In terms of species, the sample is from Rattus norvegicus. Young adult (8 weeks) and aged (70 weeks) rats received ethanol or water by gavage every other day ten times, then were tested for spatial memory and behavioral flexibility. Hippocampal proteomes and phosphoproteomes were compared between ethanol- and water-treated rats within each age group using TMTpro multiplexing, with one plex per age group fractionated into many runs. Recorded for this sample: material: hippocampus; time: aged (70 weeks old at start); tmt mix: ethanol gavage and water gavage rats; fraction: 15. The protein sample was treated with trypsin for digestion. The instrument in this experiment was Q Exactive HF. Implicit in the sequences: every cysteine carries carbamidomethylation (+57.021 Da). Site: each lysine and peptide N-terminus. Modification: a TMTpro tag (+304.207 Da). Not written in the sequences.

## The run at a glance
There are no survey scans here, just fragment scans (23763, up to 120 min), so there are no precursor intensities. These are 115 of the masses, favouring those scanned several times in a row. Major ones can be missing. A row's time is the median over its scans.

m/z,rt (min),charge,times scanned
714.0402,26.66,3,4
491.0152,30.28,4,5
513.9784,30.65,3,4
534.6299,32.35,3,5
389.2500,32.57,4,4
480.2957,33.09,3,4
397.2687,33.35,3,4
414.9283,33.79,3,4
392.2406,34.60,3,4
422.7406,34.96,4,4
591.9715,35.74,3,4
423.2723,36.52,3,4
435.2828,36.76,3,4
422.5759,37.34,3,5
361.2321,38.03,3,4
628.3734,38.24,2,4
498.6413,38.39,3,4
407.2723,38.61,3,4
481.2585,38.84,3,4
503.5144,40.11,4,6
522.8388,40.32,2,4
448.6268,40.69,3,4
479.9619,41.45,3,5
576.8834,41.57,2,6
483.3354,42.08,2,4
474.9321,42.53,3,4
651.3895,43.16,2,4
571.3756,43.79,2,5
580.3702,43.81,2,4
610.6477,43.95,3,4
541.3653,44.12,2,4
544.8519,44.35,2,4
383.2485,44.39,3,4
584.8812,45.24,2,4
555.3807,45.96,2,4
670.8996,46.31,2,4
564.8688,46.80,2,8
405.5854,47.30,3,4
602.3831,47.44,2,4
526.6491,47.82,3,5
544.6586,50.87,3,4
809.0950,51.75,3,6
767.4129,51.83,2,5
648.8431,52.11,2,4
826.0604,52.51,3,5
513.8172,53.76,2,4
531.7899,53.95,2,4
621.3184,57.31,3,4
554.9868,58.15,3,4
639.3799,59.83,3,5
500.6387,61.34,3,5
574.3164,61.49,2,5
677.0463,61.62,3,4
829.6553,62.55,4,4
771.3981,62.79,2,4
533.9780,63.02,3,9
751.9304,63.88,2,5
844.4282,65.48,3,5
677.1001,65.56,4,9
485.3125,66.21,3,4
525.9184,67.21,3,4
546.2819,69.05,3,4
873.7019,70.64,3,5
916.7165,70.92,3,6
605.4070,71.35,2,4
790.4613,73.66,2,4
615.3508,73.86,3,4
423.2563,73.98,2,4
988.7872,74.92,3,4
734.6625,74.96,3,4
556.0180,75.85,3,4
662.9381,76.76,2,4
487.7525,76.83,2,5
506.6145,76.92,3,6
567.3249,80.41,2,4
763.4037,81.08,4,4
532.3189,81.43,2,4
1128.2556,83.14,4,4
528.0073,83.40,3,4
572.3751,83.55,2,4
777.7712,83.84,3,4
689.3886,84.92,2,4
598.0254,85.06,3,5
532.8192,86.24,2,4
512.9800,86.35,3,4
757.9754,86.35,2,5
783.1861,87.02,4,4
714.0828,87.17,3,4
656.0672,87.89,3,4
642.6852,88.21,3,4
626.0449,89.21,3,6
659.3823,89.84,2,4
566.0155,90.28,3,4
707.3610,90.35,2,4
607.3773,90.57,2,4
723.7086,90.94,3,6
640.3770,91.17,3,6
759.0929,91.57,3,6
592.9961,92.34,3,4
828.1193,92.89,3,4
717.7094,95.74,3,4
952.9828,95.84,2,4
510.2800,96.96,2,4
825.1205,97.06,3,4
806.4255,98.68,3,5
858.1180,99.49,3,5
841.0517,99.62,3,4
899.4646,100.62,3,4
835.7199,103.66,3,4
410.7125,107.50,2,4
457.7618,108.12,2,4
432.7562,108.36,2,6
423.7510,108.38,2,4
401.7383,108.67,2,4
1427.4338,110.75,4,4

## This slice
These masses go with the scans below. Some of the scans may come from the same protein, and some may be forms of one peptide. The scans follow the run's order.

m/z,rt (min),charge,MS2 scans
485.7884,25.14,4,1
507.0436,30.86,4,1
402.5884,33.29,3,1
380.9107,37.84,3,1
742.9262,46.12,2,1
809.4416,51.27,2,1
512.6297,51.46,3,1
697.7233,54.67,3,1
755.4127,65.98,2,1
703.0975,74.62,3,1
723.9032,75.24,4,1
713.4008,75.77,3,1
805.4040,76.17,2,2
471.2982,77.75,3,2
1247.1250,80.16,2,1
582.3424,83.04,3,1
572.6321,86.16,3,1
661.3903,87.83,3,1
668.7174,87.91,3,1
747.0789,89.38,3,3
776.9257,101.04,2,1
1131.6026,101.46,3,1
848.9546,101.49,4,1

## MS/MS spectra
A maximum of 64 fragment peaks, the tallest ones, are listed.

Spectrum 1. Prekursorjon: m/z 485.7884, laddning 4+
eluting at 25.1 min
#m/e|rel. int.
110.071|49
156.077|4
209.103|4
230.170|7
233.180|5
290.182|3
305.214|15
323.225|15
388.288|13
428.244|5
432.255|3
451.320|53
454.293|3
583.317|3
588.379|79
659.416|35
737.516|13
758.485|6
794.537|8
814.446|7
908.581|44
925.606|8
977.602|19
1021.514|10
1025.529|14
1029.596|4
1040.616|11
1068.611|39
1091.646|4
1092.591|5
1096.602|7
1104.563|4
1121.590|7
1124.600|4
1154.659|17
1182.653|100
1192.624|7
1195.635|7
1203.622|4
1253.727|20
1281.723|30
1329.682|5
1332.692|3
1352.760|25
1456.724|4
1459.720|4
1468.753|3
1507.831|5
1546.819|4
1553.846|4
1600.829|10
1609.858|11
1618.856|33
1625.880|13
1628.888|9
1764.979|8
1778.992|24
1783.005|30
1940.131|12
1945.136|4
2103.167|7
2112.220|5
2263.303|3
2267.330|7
Fragment matches:
451.320 → y1 +K
588.379 → y2 +H
659.416 → y3 +A
758.485 → y4 +V
1203.622 → y8
737.516 → b1 +K
794.537 → b2 +G
908.581 → b3 +N
1068.611 → b4 +C
1182.653 → b5 +N
1281.723 → b6 +V
1352.760 → b7 +A
583.317 → b5-NH3++
1040.616 → a4
1154.659 → a5
1253.727 → a6
1940.131 → prec
209.103 → int. AH
110.071 → immonium H
305.214 → tag ion
Putative peptide: KGNCNVAHK (confidence 0.99)

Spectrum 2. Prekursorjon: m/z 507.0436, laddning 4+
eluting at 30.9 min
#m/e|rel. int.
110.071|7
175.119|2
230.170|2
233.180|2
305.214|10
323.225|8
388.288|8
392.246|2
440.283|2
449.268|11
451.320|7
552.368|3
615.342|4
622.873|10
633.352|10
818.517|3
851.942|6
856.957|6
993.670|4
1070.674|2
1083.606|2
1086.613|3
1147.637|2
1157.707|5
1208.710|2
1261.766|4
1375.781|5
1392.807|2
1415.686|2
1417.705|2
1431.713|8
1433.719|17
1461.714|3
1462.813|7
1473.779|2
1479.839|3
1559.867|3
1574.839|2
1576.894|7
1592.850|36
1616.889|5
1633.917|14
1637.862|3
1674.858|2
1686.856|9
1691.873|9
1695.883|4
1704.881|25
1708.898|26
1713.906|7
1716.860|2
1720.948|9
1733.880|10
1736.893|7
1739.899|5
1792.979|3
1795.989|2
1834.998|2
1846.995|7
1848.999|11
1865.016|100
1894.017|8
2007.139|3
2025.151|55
Fragment matches:
451.320 → y1 +K
818.517 → y4 +PNR
1261.766 → y8
1392.807 → y9 +M
1479.839 → y10 +S
1576.894 → y11 +P
1633.917 → y12 +G
392.246 → b1 +S
449.268 → b2 +G
633.352 → b4 +PS
1574.839 → b12
1070.674 → y6-NH3
1157.707 → y7-NH3
622.873 → y8-NH3++
1375.781 → y9-NH3
1462.813 → y10-NH3
1559.867 → y11-NH3
1616.889 → y12-NH3
615.342 → b4-H2O
2025.151 → prec
305.214 → tag ion
Putative peptide: SGPSMSSLRPNRK (confidence 0.99)

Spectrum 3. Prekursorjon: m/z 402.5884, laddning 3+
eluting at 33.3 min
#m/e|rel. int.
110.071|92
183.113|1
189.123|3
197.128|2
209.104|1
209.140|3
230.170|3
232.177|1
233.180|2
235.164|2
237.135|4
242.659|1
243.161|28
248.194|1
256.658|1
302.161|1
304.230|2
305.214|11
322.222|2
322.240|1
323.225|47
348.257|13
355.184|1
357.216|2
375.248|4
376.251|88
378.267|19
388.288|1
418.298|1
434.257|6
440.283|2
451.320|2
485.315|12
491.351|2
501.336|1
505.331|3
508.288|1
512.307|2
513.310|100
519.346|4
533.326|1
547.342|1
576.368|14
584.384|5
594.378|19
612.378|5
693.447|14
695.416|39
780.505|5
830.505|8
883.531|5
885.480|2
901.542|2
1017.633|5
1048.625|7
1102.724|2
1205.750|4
Fragment matches: none
Putative peptide: not identified

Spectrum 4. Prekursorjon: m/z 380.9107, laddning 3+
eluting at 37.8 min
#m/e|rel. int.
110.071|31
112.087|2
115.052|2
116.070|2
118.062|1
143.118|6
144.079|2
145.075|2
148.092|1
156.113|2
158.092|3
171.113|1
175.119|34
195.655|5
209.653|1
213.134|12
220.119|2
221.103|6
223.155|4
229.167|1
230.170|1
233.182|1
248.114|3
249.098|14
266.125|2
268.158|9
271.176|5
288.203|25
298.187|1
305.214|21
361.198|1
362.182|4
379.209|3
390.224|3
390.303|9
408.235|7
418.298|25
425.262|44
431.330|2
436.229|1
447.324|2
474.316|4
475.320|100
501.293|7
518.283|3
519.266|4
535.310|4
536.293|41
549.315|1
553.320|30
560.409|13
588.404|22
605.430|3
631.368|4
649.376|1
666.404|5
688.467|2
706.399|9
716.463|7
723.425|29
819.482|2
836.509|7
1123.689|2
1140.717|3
Fragment matches:
175.119 → y1 +R
288.203 → y2 +L
425.262 → y3 +H
213.134 → y3++
553.320 → y4 +Q
666.404 → y5 +L
723.425 → y6 +G
418.298 → b1 +L
475.320 → b2 +G
588.404 → b3 +L
716.463 → b4 +Q
158.092 → y1-NH3
271.176 → y2-NH3
408.235 → y3-NH3
535.310 → y4-H2O
536.293 → y4-NH3
649.376 → y5-NH3
706.399 → y6-NH3
390.303 → a1
447.324 → a2
560.409 → a3
688.467 → a4
1140.717 → prec
143.118 → int. GL-CO
171.113 → int. GL
266.125 → int. QH
379.209 → int. LQH
436.229 → int. GLQH
110.071 → immonium H
112.087 → immonium R-NH3
305.214 → tag ion
Putative peptide: LGLQHLR (confidence 0.99)

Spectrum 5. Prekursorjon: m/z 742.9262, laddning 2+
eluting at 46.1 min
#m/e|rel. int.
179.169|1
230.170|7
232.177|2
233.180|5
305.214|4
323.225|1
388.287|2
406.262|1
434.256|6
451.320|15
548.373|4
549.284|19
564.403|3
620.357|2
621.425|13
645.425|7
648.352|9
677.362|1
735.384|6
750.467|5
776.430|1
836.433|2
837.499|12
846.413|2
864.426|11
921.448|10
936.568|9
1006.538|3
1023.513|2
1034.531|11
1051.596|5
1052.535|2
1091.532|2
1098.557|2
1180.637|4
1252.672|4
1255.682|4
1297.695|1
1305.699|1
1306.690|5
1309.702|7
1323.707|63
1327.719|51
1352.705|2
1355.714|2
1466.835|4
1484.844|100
Fragment matches:
451.320 → y1 +K
564.403 → y2 +L
621.425 → y3 +G
750.467 → y4 +E
837.499 → y5 +S
936.568 → y6 +V
1051.596 → y7 +D
434.256 → b1 +E
549.284 → b2 +D
648.352 → b3 +V
735.384 → b4 +S
864.426 → b5 +E
921.448 → b6 +G
1034.531 → b7 +L
846.413 → b5-H2O
406.262 → a1
620.357 → a3
836.433 → a5
1006.538 → a7
1484.844 → prec
305.214 → tag ion
Putative peptide: EDVSEGLK (confidence 0.99)

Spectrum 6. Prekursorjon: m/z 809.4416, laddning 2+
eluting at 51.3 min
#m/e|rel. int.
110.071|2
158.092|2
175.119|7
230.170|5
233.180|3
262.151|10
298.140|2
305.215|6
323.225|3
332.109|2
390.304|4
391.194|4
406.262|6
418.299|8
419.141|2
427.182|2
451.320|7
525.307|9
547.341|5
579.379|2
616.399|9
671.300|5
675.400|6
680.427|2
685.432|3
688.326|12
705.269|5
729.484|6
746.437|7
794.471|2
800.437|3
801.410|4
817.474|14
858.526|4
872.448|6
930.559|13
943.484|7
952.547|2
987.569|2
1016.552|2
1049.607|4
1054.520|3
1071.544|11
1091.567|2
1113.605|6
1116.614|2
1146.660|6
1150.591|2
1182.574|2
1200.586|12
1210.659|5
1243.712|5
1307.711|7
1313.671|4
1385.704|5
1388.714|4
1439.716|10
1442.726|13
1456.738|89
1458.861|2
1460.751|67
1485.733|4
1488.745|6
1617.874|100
Fragment matches:
175.119 → y1 +R
262.151 → y2 +S
391.194 → y3 +E
688.326 → y6 +PAE
801.410 → y7 +L
872.448 → y8 +A
943.484 → y9 +A
1071.544 → y10 +Q
1200.586 → y11 +E
418.299 → b1 +L
547.341 → b2 +E
675.400 → b3 +Q
746.437 → b4 +A
817.474 → b5 +A
930.559 → b6 +L
158.092 → y1-NH3
671.300 → y6-NH3
1054.520 → y10-NH3
1182.574 → y11-H2O
1210.659 → b9-NH3
390.304 → a1
800.437 → prec-H2O++
1617.874 → prec
298.140 → int. PAE
427.182 → int. PAEE
305.215 → tag ion
Putative peptide: LEQAALPAEESR (confidence 0.99)

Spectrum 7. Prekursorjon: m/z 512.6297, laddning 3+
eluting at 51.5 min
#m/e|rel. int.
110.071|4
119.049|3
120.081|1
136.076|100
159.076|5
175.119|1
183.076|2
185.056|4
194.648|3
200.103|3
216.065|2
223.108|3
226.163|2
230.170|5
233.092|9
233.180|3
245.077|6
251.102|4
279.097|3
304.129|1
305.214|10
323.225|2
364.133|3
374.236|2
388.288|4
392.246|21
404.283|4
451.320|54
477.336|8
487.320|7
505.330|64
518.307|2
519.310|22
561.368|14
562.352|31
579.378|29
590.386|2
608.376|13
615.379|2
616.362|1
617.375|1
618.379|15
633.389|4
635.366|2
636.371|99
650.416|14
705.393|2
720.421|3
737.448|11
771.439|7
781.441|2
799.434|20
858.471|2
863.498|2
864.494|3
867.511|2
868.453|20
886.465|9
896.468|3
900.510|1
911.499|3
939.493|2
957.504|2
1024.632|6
Fragment matches:
451.320 → y1 +K
226.163 → y1++
579.378 → y2 +Q
650.416 → y3 +A
737.448 → y4 +S
900.510 → y5 +Y
392.246 → b1 +S
505.330 → b2 +L
636.371 → b3 +M
799.434 → b4 +Y
886.465 → b5 +S
957.504 → b6 +A
561.368 → y2-H2O
562.352 → y2-NH3
633.389 → y3-NH3
720.421 → y4-NH3
487.320 → b2-H2O
868.453 → b5-H2O
939.493 → b6-H2O
477.336 → a2
608.376 → a3
771.439 → a4
858.471 → a5
159.076 → int. SA
200.103 → int. AQ
223.108 → int. YS-CO
233.092 → int. YS-H2O
251.102 → int. YS
136.076 → immonium Y
305.214 → tag ion
Putative peptide: SLMYSAQK (confidence 0.99)

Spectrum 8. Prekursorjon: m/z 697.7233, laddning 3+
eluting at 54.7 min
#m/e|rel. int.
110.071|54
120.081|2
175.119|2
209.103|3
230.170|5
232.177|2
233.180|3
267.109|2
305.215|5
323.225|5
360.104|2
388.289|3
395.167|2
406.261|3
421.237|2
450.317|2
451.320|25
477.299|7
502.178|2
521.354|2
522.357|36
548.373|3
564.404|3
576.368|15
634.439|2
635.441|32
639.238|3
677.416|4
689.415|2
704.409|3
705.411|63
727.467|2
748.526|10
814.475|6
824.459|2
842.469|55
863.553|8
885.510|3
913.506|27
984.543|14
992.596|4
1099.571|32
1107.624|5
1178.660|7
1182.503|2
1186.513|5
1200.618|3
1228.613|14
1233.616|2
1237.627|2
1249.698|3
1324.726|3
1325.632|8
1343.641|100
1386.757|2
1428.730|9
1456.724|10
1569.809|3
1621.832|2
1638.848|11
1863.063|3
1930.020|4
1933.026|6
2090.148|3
Fragment matches:
451.320 → y1 +K
522.357 → y2 +A
635.441 → y3 +L
748.526 → y4 +I
863.553 → y5 +D
992.596 → y6 +E
1107.624 → y7 +D
1178.660 → y8 +A
1249.698 → y9 +A
1386.757 → y10 +H
406.261 → b1 +T
477.299 → b2 +A
576.368 → b3 +V
705.411 → b4 +E
842.469 → b5 +H
913.506 → b6 +A
984.543 → b7 +A
1099.571 → b8 +D
1228.613 → b9 +E
1343.641 → b10 +D
1456.724 → b11 +I
1569.809 → b12 +L
824.459 → b5-H2O
1325.632 → b10-H2O
548.373 → a3
677.416 → a4
814.475 → a5
885.510 → a6
1200.618 → a9
1428.730 → a11
209.103 → int. HA
267.109 → int. EH
360.104 → int. DED
395.167 → int. HAAD
110.071 → immonium H
305.215 → tag ion
Putative peptide: TAVEHAADEDILAK (confidence 0.99)

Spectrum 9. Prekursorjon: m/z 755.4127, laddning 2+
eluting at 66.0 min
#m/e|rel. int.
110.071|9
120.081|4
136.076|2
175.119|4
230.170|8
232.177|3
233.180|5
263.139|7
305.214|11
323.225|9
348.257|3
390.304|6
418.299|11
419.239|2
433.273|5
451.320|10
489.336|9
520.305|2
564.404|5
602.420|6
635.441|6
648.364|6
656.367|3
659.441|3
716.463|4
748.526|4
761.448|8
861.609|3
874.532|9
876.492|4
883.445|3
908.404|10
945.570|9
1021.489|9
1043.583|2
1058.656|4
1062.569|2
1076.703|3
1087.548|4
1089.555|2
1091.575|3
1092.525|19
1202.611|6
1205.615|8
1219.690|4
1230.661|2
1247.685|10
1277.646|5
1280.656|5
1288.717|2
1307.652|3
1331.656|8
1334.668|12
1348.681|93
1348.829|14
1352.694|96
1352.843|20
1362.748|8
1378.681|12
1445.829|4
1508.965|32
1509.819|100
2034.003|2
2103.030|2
Fragment matches:
263.139 → y2 +PF
419.239 → y3 +R
908.404 → y8
1021.489 → y9 +L
1092.525 → y10 +A
418.299 → b1 +L
489.336 → b2 +A
602.420 → b3 +L
659.441 → b4 +G
716.463 → b5 +G
876.492 → b6 +C
1091.575 → b8 +TN
1247.685 → b9 +R
1230.661 → b9-NH3
390.304 → a1
1219.690 → a9
1509.819 → prec
120.081 → immonium F
305.214 → tag ion
Putative peptide: LALGGCTNRPF (confidence 0.99)

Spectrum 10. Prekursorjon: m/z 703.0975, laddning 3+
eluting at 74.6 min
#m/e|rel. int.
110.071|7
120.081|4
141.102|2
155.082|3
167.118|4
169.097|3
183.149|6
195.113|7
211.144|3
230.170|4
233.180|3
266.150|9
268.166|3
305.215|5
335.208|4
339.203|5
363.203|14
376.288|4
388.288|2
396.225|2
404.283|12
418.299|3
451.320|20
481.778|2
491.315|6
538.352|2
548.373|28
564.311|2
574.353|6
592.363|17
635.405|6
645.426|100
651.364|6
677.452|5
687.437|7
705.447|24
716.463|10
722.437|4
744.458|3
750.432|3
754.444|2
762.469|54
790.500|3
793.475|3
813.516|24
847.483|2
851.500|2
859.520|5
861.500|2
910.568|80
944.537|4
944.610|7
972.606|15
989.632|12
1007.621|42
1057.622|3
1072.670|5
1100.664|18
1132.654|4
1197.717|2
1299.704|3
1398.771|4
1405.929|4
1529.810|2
Fragment matches:
451.320 → y1 +K
548.373 → y2 +P
645.426 → y3 +P
716.463 → y4 +A
813.516 → y5 +P
910.568 → y6 +P
1007.621 → y7 +P
404.283 → b1 +V
491.315 → b2 +S
592.363 → b3 +T
705.447 → b4 +L
762.469 → b5 +G
859.520 → b6 +P
972.606 → b7 +L
1100.664 → b8 +Q
1197.717 → b9 +P
574.353 → b3-H2O
687.437 → b4-H2O
744.458 → b5-H2O
376.288 → a1
677.452 → a4
944.610 → a7
1072.670 → a8
141.102 → int. PA-CO
155.082 → int. GP
167.118 → int. PP-CO
169.097 → int. PA
183.149 → int. PL-CO
195.113 → int. PP
211.144 → int. PL
266.150 → int. PPA
268.166 → int. LGP
339.203 → int. PLQ
363.203 → int. PPPA
396.225 → int. GPLQ
305.215 → tag ion
Putative peptide: VSTLGPLQPPPAPPK (confidence 0.99)

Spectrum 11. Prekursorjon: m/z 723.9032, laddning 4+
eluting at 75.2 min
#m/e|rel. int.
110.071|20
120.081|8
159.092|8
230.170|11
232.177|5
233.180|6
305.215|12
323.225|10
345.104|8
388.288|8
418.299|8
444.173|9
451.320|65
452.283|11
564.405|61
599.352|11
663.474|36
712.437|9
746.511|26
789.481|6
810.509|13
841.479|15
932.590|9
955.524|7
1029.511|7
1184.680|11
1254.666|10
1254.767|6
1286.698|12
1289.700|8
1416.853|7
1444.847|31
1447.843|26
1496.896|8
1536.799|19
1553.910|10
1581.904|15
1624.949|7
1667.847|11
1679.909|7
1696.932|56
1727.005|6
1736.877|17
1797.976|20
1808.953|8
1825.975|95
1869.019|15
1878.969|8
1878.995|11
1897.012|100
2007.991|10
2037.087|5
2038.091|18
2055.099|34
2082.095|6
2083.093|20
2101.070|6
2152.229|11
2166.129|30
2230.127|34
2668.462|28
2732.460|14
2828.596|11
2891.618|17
Fragment matches:
451.320 → y1 +K
564.405 → y2 +L
663.474 → y3 +V
810.509 → y4 +M[Oxidation]
452.283 → b1 +F
599.352 → b2 +F
712.437 → b3 +L
841.479 → b4 +E
955.524 → b5 +N
1444.847 → b7 +GK
1581.904 → b8 +H
1696.932 → b9 +D
1825.975 → b10 +E
1897.012 → b11 +A
2083.093 → b12 +W
2230.127 → b13 +M[Oxidation]
746.511 → y4-CH4SO
932.590 → y5-CH4SO
1679.909 → b9-NH3
1808.953 → b10-NH3
1878.995 → b11-H2O
2166.129 → b13-CH4SO
1416.853 → a7
1553.910 → a8
1797.976 → a10
1869.019 → a11
2055.099 → a12
110.071 → immonium H
120.081 → immonium F
159.092 → immonium W
305.215 → tag ion
Putative peptide: FFLENGKHDEAWM[Oxidation]VLK (confidence 0.99)

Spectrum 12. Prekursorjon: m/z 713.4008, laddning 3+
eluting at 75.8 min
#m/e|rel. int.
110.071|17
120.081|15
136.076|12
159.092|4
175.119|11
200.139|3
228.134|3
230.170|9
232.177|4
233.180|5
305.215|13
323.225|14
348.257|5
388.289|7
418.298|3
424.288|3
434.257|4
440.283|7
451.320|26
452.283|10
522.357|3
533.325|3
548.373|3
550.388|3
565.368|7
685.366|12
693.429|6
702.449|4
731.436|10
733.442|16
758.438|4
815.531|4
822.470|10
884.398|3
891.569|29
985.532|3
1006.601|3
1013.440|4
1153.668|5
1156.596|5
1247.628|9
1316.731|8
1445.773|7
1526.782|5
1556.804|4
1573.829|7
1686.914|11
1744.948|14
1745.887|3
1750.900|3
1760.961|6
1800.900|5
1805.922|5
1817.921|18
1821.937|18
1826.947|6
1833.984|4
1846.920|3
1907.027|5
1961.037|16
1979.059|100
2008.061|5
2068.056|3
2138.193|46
Fragment matches:
175.119 → y1 +R
891.569 → y5
1006.601 → y6 +D
1153.668 → y7 +F
1316.731 → y8 +Y
1445.773 → y9 +E
1573.829 → y10 +Q
1686.914 → y11 +L
452.283 → b1 +F
565.368 → b2 +L
693.429 → b3 +Q
822.470 → b4 +E
985.532 → b5 +Y
1247.628 → b7 +FD
1556.804 → y10-NH3
424.288 → a1
2138.193 → prec
120.081 → immonium F
136.076 → immonium Y
305.215 → tag ion
Putative peptide: FLQEYFDGNLKR (confidence 0.99)

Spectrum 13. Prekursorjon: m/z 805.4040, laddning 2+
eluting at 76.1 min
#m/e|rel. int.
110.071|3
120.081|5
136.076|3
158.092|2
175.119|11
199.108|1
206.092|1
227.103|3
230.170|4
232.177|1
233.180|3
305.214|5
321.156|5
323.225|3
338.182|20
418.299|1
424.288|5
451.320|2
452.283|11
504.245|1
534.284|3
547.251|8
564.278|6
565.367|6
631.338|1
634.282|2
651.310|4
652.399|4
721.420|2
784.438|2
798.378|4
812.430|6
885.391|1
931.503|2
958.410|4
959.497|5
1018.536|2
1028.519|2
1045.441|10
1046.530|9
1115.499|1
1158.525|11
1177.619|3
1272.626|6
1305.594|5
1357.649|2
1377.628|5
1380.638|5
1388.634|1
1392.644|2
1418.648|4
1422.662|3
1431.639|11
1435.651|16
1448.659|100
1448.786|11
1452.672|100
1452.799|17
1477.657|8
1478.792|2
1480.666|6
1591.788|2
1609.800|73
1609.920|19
Fragment matches:
175.119 → y1 +R
338.182 → y2 +Y
564.278 → y4 +PE
651.310 → y5 +S
798.378 → y6 +F
958.410 → y7 +C
1045.441 → y8 +S
1158.525 → y9 +L
452.283 → b1 +F
565.367 → b2 +L
652.399 → b3 +S
812.430 → b4 +C
959.497 → b5 +F
1046.530 → b6 +S
1272.626 → b8 +PE
158.092 → y1-NH3
321.156 → y2-NH3
547.251 → y4-NH3
634.282 → y5-NH3
1028.519 → b6-H2O
424.288 → a1
784.438 → a4
931.503 → a5
1018.536 → a6
1609.800 → prec
120.081 → immonium F
136.076 → immonium Y
305.214 → tag ion
Putative peptide: FLSCFSPEYR (confidence 0.99)

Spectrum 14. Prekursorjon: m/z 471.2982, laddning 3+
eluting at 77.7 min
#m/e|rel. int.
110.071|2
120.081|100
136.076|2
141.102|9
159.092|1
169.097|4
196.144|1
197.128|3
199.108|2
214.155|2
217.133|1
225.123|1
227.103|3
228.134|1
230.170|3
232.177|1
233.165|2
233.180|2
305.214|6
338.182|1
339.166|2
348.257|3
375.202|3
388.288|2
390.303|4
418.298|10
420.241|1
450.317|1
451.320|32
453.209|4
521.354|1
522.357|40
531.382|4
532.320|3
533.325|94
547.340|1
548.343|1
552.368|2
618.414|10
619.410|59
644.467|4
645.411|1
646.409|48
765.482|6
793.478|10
Fragment matches:
451.320 → y1 +K
522.357 → y2 +A
619.410 → y3 +P
418.298 → b1 +I
533.325 → b2 +D
646.409 → b3 +I
793.478 → b4 +F
390.303 → a1
618.414 → a3
765.482 → a4
141.102 → int. PA-CO
169.097 → int. PA
120.081 → immonium F
305.214 → tag ion
Putative peptide: IDIFPAK (confidence 0.85)

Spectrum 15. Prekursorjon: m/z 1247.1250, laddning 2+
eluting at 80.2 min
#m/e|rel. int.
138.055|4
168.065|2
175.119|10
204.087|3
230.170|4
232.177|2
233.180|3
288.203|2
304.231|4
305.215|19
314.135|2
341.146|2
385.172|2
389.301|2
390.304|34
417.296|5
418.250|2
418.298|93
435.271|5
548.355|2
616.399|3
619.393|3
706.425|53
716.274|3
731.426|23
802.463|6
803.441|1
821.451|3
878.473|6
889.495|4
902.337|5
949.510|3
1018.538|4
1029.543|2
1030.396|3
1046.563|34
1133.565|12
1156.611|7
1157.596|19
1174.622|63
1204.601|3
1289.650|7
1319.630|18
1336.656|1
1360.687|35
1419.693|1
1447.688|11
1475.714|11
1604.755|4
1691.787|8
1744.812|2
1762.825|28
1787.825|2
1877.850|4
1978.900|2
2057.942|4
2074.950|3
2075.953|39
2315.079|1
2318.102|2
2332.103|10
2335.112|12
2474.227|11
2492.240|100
Fragment matches:
175.119 → y1 +R
288.203 → y2 +L
435.271 → y3 +F
548.355 → y4 +I
619.393 → y5 +A
706.425 → y6 +S
821.451 → y7 +D
878.473 → y8 +G
949.510 → y9 +A
1046.563 → y10 +P
1174.622 → y11 +Q
1289.650 → y12 +D
1360.687 → y13 +A
1475.714 → y14 +D
1604.755 → y15 +E
1691.787 → y16 +S
1762.825 → y17 +A
1877.850 → y18 +D
1978.900 → y19 +T
2075.953 → y20 +P
418.298 → b1 +L
616.399 → b3 +PT
731.426 → b4 +D
802.463 → b5 +A
889.495 → b6 +S
1018.538 → b7 +E
1133.565 → b8 +D
1204.601 → b9 +A
1319.630 → b10 +D
1447.688 → b11 +Q
1787.825 → b15
803.441 → y7-H2O
1029.543 → y10-NH3
1156.611 → y11-H2O
1157.596 → y11-NH3
1744.812 → y17-H2O
2057.942 → y20-H2O
390.304 → a1
1419.693 → a11
314.135 → int. PTD
341.146 → int. DQP
385.172 → int. PTDA
305.215 → tag ion
Putative peptide: LPTDASEDADQPAGDSAIFLR (confidence 0.99)

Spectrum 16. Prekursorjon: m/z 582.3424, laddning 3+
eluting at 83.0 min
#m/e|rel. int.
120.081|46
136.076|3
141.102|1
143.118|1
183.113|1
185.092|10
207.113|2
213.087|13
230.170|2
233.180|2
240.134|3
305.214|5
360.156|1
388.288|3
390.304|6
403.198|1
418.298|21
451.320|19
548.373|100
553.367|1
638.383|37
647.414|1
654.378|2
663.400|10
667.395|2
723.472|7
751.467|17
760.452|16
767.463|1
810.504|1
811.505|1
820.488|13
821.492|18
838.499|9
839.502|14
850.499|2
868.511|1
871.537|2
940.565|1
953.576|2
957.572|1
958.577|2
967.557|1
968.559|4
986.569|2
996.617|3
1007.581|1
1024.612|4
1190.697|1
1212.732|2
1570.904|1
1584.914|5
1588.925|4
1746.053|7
Fragment matches:
451.320 → y1 +K
548.373 → y2 +P
663.400 → y3 +D
760.452 → y4 +P
418.298 → b1 +I
638.383 → b3 +YG
751.467 → b4 +I
838.499 → b5 +S
820.488 → b5-H2O
967.557 → b6-H2O
390.304 → a1
553.367 → a2
723.472 → a4
810.504 → a5
185.092 → int. PD-CO
213.087 → int. PD
360.156 → int. FPD
120.081 → immonium F
136.076 → immonium Y
305.214 → tag ion
Putative peptide: IYGISFPDPK (confidence 0.99)

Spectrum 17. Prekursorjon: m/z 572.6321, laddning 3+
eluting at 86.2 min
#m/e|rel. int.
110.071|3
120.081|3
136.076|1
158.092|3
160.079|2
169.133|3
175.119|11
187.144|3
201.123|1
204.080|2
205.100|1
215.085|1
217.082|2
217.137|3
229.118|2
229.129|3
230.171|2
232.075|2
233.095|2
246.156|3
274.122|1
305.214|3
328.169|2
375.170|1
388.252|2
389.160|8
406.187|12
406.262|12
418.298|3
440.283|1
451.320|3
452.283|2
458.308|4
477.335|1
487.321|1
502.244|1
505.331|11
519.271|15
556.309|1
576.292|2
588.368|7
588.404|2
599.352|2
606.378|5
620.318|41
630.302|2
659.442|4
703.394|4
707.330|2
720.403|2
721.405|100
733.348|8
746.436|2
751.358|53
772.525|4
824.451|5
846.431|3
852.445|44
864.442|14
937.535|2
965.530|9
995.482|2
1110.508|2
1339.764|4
Fragment matches:
175.119 → y1 +R
246.156 → y2 +A
406.187 → y3 +C
519.271 → y4 +I
620.318 → y5 +T
751.358 → y6 +M
864.442 → y7 +L
995.482 → y8 +M
1110.508 → y9 +D
406.262 → b1 +T
505.331 → b2 +V
606.378 → b3 +T
721.405 → b4 +D
852.445 → b5 +M
965.530 → b6 +L
158.092 → y1-NH3
229.129 → y2-NH3
389.160 → y3-NH3
502.244 → y4-NH3
733.348 → y6-H2O
846.431 → y7-H2O
487.321 → b2-H2O
588.368 → b3-H2O
703.394 → b4-H2O
477.335 → a2
824.451 → a5
937.535 → a6
201.123 → int. VT
204.080 → int. CA-CO
205.100 → int. MT-CO
215.085 → int. MT-H2O
217.082 → int. TD
232.075 → int. CA
233.095 → int. MT
274.122 → int. IC
375.170 → int. TIC
305.214 → tag ion
Putative peptide: TVTDMLMTICAR (confidence 0.99)

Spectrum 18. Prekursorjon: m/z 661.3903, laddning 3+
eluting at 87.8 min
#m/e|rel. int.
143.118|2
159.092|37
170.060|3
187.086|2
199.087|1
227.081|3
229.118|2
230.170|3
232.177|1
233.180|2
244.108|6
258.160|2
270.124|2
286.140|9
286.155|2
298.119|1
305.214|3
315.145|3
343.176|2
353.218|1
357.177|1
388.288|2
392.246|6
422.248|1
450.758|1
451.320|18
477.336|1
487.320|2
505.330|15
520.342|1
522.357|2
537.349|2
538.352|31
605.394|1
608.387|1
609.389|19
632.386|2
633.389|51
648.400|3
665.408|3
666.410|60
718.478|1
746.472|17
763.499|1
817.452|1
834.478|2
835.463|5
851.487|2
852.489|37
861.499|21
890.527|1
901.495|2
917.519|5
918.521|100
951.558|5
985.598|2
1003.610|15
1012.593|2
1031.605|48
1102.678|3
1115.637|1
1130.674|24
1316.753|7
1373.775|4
Fragment matches:
451.320 → y1 +K
538.352 → y2 +S
609.389 → y3 +A
666.410 → y4 +G
852.489 → y5 +W
951.558 → y6 +V
392.246 → b1 +S
505.330 → b2 +I
633.389 → b3 +Q
746.472 → b4 +L
861.499 → b5 +D
918.521 → b6 +G
1031.605 → b7 +L
1130.674 → b8 +V
1316.753 → b9 +W
1373.775 → b10 +G
520.342 → y2-H2O
648.400 → y4-H2O
834.478 → y5-H2O
835.463 → y5-NH3
487.320 → b2-H2O
901.495 → b6-NH3
477.336 → a2
605.394 → a3
718.478 → a4
890.527 → a6
1003.610 → a7
1102.678 → a8
229.118 → int. LD
244.108 → int. WG
258.160 → int. VW-CO
286.140 → int. LDG
286.155 → int. VW
315.145 → int. WGA
343.176 → int. VWG
357.177 → int. QLD
159.092 → immonium W
305.214 → tag ion
Putative peptide: SIQLDGLVWGASK (confidence 0.99)

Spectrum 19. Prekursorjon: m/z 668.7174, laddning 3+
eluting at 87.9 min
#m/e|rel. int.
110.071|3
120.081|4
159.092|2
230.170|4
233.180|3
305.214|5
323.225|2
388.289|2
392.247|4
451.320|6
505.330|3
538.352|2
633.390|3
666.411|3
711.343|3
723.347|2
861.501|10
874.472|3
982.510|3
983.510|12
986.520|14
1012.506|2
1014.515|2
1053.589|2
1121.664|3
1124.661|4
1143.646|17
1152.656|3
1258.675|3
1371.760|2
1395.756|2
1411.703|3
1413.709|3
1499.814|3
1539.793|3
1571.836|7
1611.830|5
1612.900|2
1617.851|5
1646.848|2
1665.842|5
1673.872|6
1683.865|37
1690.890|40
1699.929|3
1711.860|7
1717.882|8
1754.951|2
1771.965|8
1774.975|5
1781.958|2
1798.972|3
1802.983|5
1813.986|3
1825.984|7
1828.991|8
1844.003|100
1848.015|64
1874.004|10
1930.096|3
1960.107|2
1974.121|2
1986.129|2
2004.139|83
Fragment matches:
451.320 → y1 +K
538.352 → y2 +S
666.411 → y4 +GA
1121.664 → y8
1258.675 → y9 +D[Cation:Na]
1371.760 → y10 +L
1499.814 → y11 +Q
1612.900 → y12 +I
392.247 → b1 +S
505.330 → b2 +I
633.390 → b3 +Q
1053.589 → b7
1152.656 → b8 +V
1395.756 → b10 +WG
1124.661 → a8
2004.139 → prec
159.092 → immonium W
305.214 → tag ion
Putative peptide: SIQLDGLVWGASK plus a sodium ion in place of a proton (+21.982 Da), site not determined (confidence 0.40)

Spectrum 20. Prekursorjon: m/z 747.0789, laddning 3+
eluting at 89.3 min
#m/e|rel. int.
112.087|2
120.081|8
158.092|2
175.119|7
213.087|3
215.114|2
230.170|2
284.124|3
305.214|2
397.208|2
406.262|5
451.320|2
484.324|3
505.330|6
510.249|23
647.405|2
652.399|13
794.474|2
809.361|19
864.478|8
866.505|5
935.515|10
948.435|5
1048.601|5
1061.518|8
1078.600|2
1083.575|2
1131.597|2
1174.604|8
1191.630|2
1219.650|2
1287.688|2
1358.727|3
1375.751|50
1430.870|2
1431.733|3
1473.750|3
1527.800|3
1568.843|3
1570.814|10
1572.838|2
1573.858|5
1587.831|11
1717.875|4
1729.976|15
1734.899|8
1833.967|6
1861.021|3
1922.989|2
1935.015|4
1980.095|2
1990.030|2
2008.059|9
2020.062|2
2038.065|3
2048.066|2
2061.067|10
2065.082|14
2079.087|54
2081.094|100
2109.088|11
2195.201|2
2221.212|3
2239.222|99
Fragment matches:
175.119 → y1 +R
510.249 → y4 +MFG
809.361 → y7 +PSD
1191.630 → y10 +IIR
1375.751 → y12 +AI
1587.831 → y14 +PD
1734.899 → y15 +F
1833.967 → y16 +V
406.262 → b1 +T
505.330 → b2 +V
652.399 → b3 +F
864.478 → b5 +PD
935.515 → b6 +A
1048.601 → b7 +I
1430.870 → b10 +IIR
1729.976 → b13 +PSD
1861.021 → b14 +M
158.092 → y1-NH3
215.114 → y2-NH3
948.435 → y8-NH3
1061.518 → y9-NH3
1174.604 → y10-NH3
1287.688 → y11-NH3
1358.727 → y12-NH3
1473.750 → y13-NH3
1570.814 → y14-NH3
1717.875 → y15-NH3
2048.066 → b16-NH3
2239.222 → prec
213.087 → int. PD
284.124 → int. PDA
397.208 → int. PDAI
112.087 → immonium R-NH3
120.081 → immonium F
305.214 → tag ion
Putative peptide: TVFPDAIIIRPSDMFGR (confidence 0.99)

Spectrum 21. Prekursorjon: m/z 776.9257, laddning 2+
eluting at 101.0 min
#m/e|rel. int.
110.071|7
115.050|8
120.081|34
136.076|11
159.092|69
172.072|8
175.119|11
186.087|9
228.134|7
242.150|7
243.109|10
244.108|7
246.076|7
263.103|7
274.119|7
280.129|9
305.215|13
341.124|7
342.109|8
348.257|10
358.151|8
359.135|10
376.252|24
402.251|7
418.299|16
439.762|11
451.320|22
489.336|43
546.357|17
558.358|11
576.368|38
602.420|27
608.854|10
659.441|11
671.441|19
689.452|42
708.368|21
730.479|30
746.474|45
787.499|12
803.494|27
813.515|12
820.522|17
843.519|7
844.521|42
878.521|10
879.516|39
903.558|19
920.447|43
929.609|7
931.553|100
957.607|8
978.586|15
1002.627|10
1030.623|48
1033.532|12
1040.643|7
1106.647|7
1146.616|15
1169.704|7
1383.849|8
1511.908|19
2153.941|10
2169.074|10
Fragment matches:
280.129 → y2 +NF
376.252 → b1 +A
489.336 → b2 +L
576.368 → b3 +S
689.452 → b4 +L
746.474 → b5 +G
803.494 → b6 +G
931.553 → b7 +Q
1030.623 → b8 +V
263.103 → y2-NH3
558.358 → b3-H2O
671.441 → b4-H2O
348.257 → a1
903.558 → a7
1002.627 → a8
115.050 → int. GG
172.072 → int. GN
186.087 → int. GQ
228.134 → int. QV
243.109 → int. GGQ
244.108 → int. WG
358.151 → int. WGN
120.081 → immonium F
159.092 → immonium W
305.215 → tag ion
Putative peptide: ALSLGGQVWGNF (confidence 0.99)

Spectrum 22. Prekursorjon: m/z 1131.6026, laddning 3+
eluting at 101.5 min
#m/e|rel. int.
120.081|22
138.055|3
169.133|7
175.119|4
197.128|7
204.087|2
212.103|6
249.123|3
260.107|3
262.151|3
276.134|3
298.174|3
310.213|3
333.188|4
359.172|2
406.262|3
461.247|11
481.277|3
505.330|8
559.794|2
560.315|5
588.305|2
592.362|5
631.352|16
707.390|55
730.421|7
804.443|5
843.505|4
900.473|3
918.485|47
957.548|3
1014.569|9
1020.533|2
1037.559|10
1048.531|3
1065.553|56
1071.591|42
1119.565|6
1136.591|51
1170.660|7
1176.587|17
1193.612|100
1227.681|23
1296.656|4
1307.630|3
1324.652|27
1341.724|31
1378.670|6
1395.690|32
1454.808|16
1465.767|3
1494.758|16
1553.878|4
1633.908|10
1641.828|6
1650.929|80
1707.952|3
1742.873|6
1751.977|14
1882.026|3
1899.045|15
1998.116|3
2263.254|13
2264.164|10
Fragment matches:
175.119 → y1 +R
262.151 → y2 +S
333.188 → y3 +A
461.247 → y4 +Q
560.315 → y5 +V
631.352 → y6 +A
730.421 → y7 +V
843.505 → y8 +L
957.548 → y9 +N
1014.569 → y10 +G
1071.591 → y11 +G
1170.660 → y12 +V
1227.681 → y13 +G
1341.724 → y14 +N
1454.808 → y15 +I
1553.878 → y16 +V
1650.929 → y17 +P
1751.977 → y18 +T
1899.045 → y19 +F
1998.116 → y20 +V
406.262 → b1 +T
505.330 → b2 +V
592.362 → b3 +S
707.390 → b4 +D
804.443 → b5 +P
918.485 → b6 +N
1065.553 → b7 +F
1136.591 → b8 +A
1193.612 → b9 +G
1324.652 → b10 +M
1395.690 → b11 +A
1494.758 → b12 +V
1641.828 → b13 +F
1742.873 → b14 +T
1633.908 → y17-NH3
1882.026 → y19-NH3
900.473 → b6-H2O
1048.531 → b7-NH3
1119.565 → b8-NH3
1176.587 → b9-NH3
1307.630 → b10-NH3
1378.670 → b11-NH3
1037.559 → a7
1296.656 → a10
169.133 → int. PV-CO
197.128 → int. PV
212.103 → int. PN
249.123 → int. FT
260.107 → int. AGM
276.134 → int. FAG
298.174 → int. TPV
310.213 → int. PVI
359.172 → int. PNF
481.277 → int. PVING
120.081 → immonium F
Putative peptide: TVSDPNFAGMAVFTPVINGVGGNLVAVQASR (confidence 0.99)

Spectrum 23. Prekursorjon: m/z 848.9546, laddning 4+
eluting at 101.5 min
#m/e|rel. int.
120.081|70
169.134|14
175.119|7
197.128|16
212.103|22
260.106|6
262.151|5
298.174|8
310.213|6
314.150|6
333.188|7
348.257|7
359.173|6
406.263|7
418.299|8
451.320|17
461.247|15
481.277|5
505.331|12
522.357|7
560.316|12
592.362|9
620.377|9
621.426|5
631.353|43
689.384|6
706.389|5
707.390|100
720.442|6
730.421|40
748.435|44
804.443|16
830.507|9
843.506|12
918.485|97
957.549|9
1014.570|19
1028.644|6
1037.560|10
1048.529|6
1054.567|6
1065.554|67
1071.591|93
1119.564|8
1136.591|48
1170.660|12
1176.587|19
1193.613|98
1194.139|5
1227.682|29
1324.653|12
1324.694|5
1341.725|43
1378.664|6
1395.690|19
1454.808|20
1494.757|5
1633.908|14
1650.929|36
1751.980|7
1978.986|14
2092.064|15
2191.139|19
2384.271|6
The same neutral mass as scan 22, in a different charge state and at about the same time. Recurring here: that scan's y10, y11, y12, y13, y14, y15, y17 and y18.
Fragment matches:
175.119 → y1 +R
262.151 → y2 +S
333.188 → y3 +A
461.247 → y4 +Q
560.316 → y5 +V
631.353 → y6 +A
730.421 → y7 +V
843.506 → y8 +L
957.549 → y9 +N
1014.570 → y10 +G
1071.591 → y11 +G
1170.660 → y12 +V
1227.682 → y13 +G
1341.725 → y14 +N
1454.808 → y15 +I
1650.929 → y17 +PV
1751.980 → y18 +T
406.263 → b1 +T
505.331 → b2 +V
592.362 → b3 +S
707.390 → b4 +D
804.443 → b5 +P
918.485 → b6 +N
1065.554 → b7 +F
1136.591 → b8 +A
1193.613 → b9 +G
1324.653 → b10 +M
1395.690 → b11 +A
1494.757 → b12 +V
1054.567 → y11-NH3
1324.694 → y14-NH3
1633.908 → y17-NH3
689.384 → b4-H2O
1048.529 → b7-NH3
1119.564 → b8-NH3
1176.587 → b9-NH3
1378.664 → b11-NH3
1037.560 → a7
169.134 → int. PV-CO
197.128 → int. PV
212.103 → int. PN
260.106 → int. AGM
298.174 → int. TPV
310.213 → int. PVI
359.173 → int. PNF
481.277 → int. PVING
120.081 → immonium F
Putative peptide: TVSDPNFAGMAVFTPVINGVGGNLVAVQASR (confidence 0.99)

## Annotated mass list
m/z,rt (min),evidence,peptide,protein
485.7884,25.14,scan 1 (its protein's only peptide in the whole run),KGNCNVAHK,Kcnj11 (rests on one peptide)
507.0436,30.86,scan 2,SGPSMSSLRPNRK,Eef1d
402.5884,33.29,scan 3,not assigned,-
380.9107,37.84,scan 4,LGLQHLR,Arf5
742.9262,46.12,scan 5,EDVSEGLK,Dis3l2
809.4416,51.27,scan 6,LEQAALPAEESR,Tmx4
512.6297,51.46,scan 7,SLMYSAQK,Plcg1
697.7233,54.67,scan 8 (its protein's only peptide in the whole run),TAVEHAADEDILAK,Lrba (rests on one peptide)
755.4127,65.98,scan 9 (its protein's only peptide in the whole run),LALGGCTNRPF,Mrps16 (rests on one peptide)
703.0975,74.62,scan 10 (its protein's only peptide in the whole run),VSTLGPLQPPPAPPK,Ppfia4 (rests on one peptide)
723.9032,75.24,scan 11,FFLENGKHDEAWM[Oxidation]VLK,Sv2a
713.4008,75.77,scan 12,FLQEYFDGNLKR,Pdia3
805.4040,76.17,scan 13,FLSCFSPEYR,Sv2a
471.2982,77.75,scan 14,IDIFPAK,Plcg1
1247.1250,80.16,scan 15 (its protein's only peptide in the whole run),LPTDASEDADQPAGDSAIFLR,Ccdc22 (rests on one peptide)
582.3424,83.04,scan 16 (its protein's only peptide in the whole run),IYGISFPDPK,Tars1 (rests on one peptide)
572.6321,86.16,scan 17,TVTDMLMTICAR,Tln1
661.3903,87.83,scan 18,SIQLDGLVWGASK,Eef1d
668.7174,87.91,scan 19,"SIQLDGLVWGASK and a sodium ion in place of a proton (+21.982 Da), position not fixed by the fragments (only a guess)","Eef1d, if the peptide is right"
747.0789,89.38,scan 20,TVFPDAIIIRPSDMFGR,Ndufa9
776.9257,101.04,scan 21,ALSLGGQVWGNF,Sv2a
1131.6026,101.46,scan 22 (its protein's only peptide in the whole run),TVSDPNFAGMAVFTPVINGVGGNLVAVQASR,Slc41a1 (rests on one peptide)
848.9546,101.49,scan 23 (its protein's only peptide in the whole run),TVSDPNFAGMAVFTPVINGVGGNLVAVQASR,Slc41a1 (rests on one peptide)

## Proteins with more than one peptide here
- Scans 2 and 18: 2 peptides of Elongation factor 1-delta (Eef1d, A0A8I6GJH3). These scans cover residues 363-375 and 614-626 of its 675 residues. Scan 19 may belong here too.
- Scans 7 and 14: 2 peptides of 1-phosphatidylinositol 4,5-bisphosphate phosphodiesterase gamma-1 (Plcg1, P10686). These scans cover residues 219-226 and 1209-1215 of its 1290 residues.
- Scans 11, 13 and 21: 3 peptides of Synaptic vesicle glycoprotein 2A (Sv2a, Q02563). These scans cover residues 360-375 and 424-444 of its 742 residues.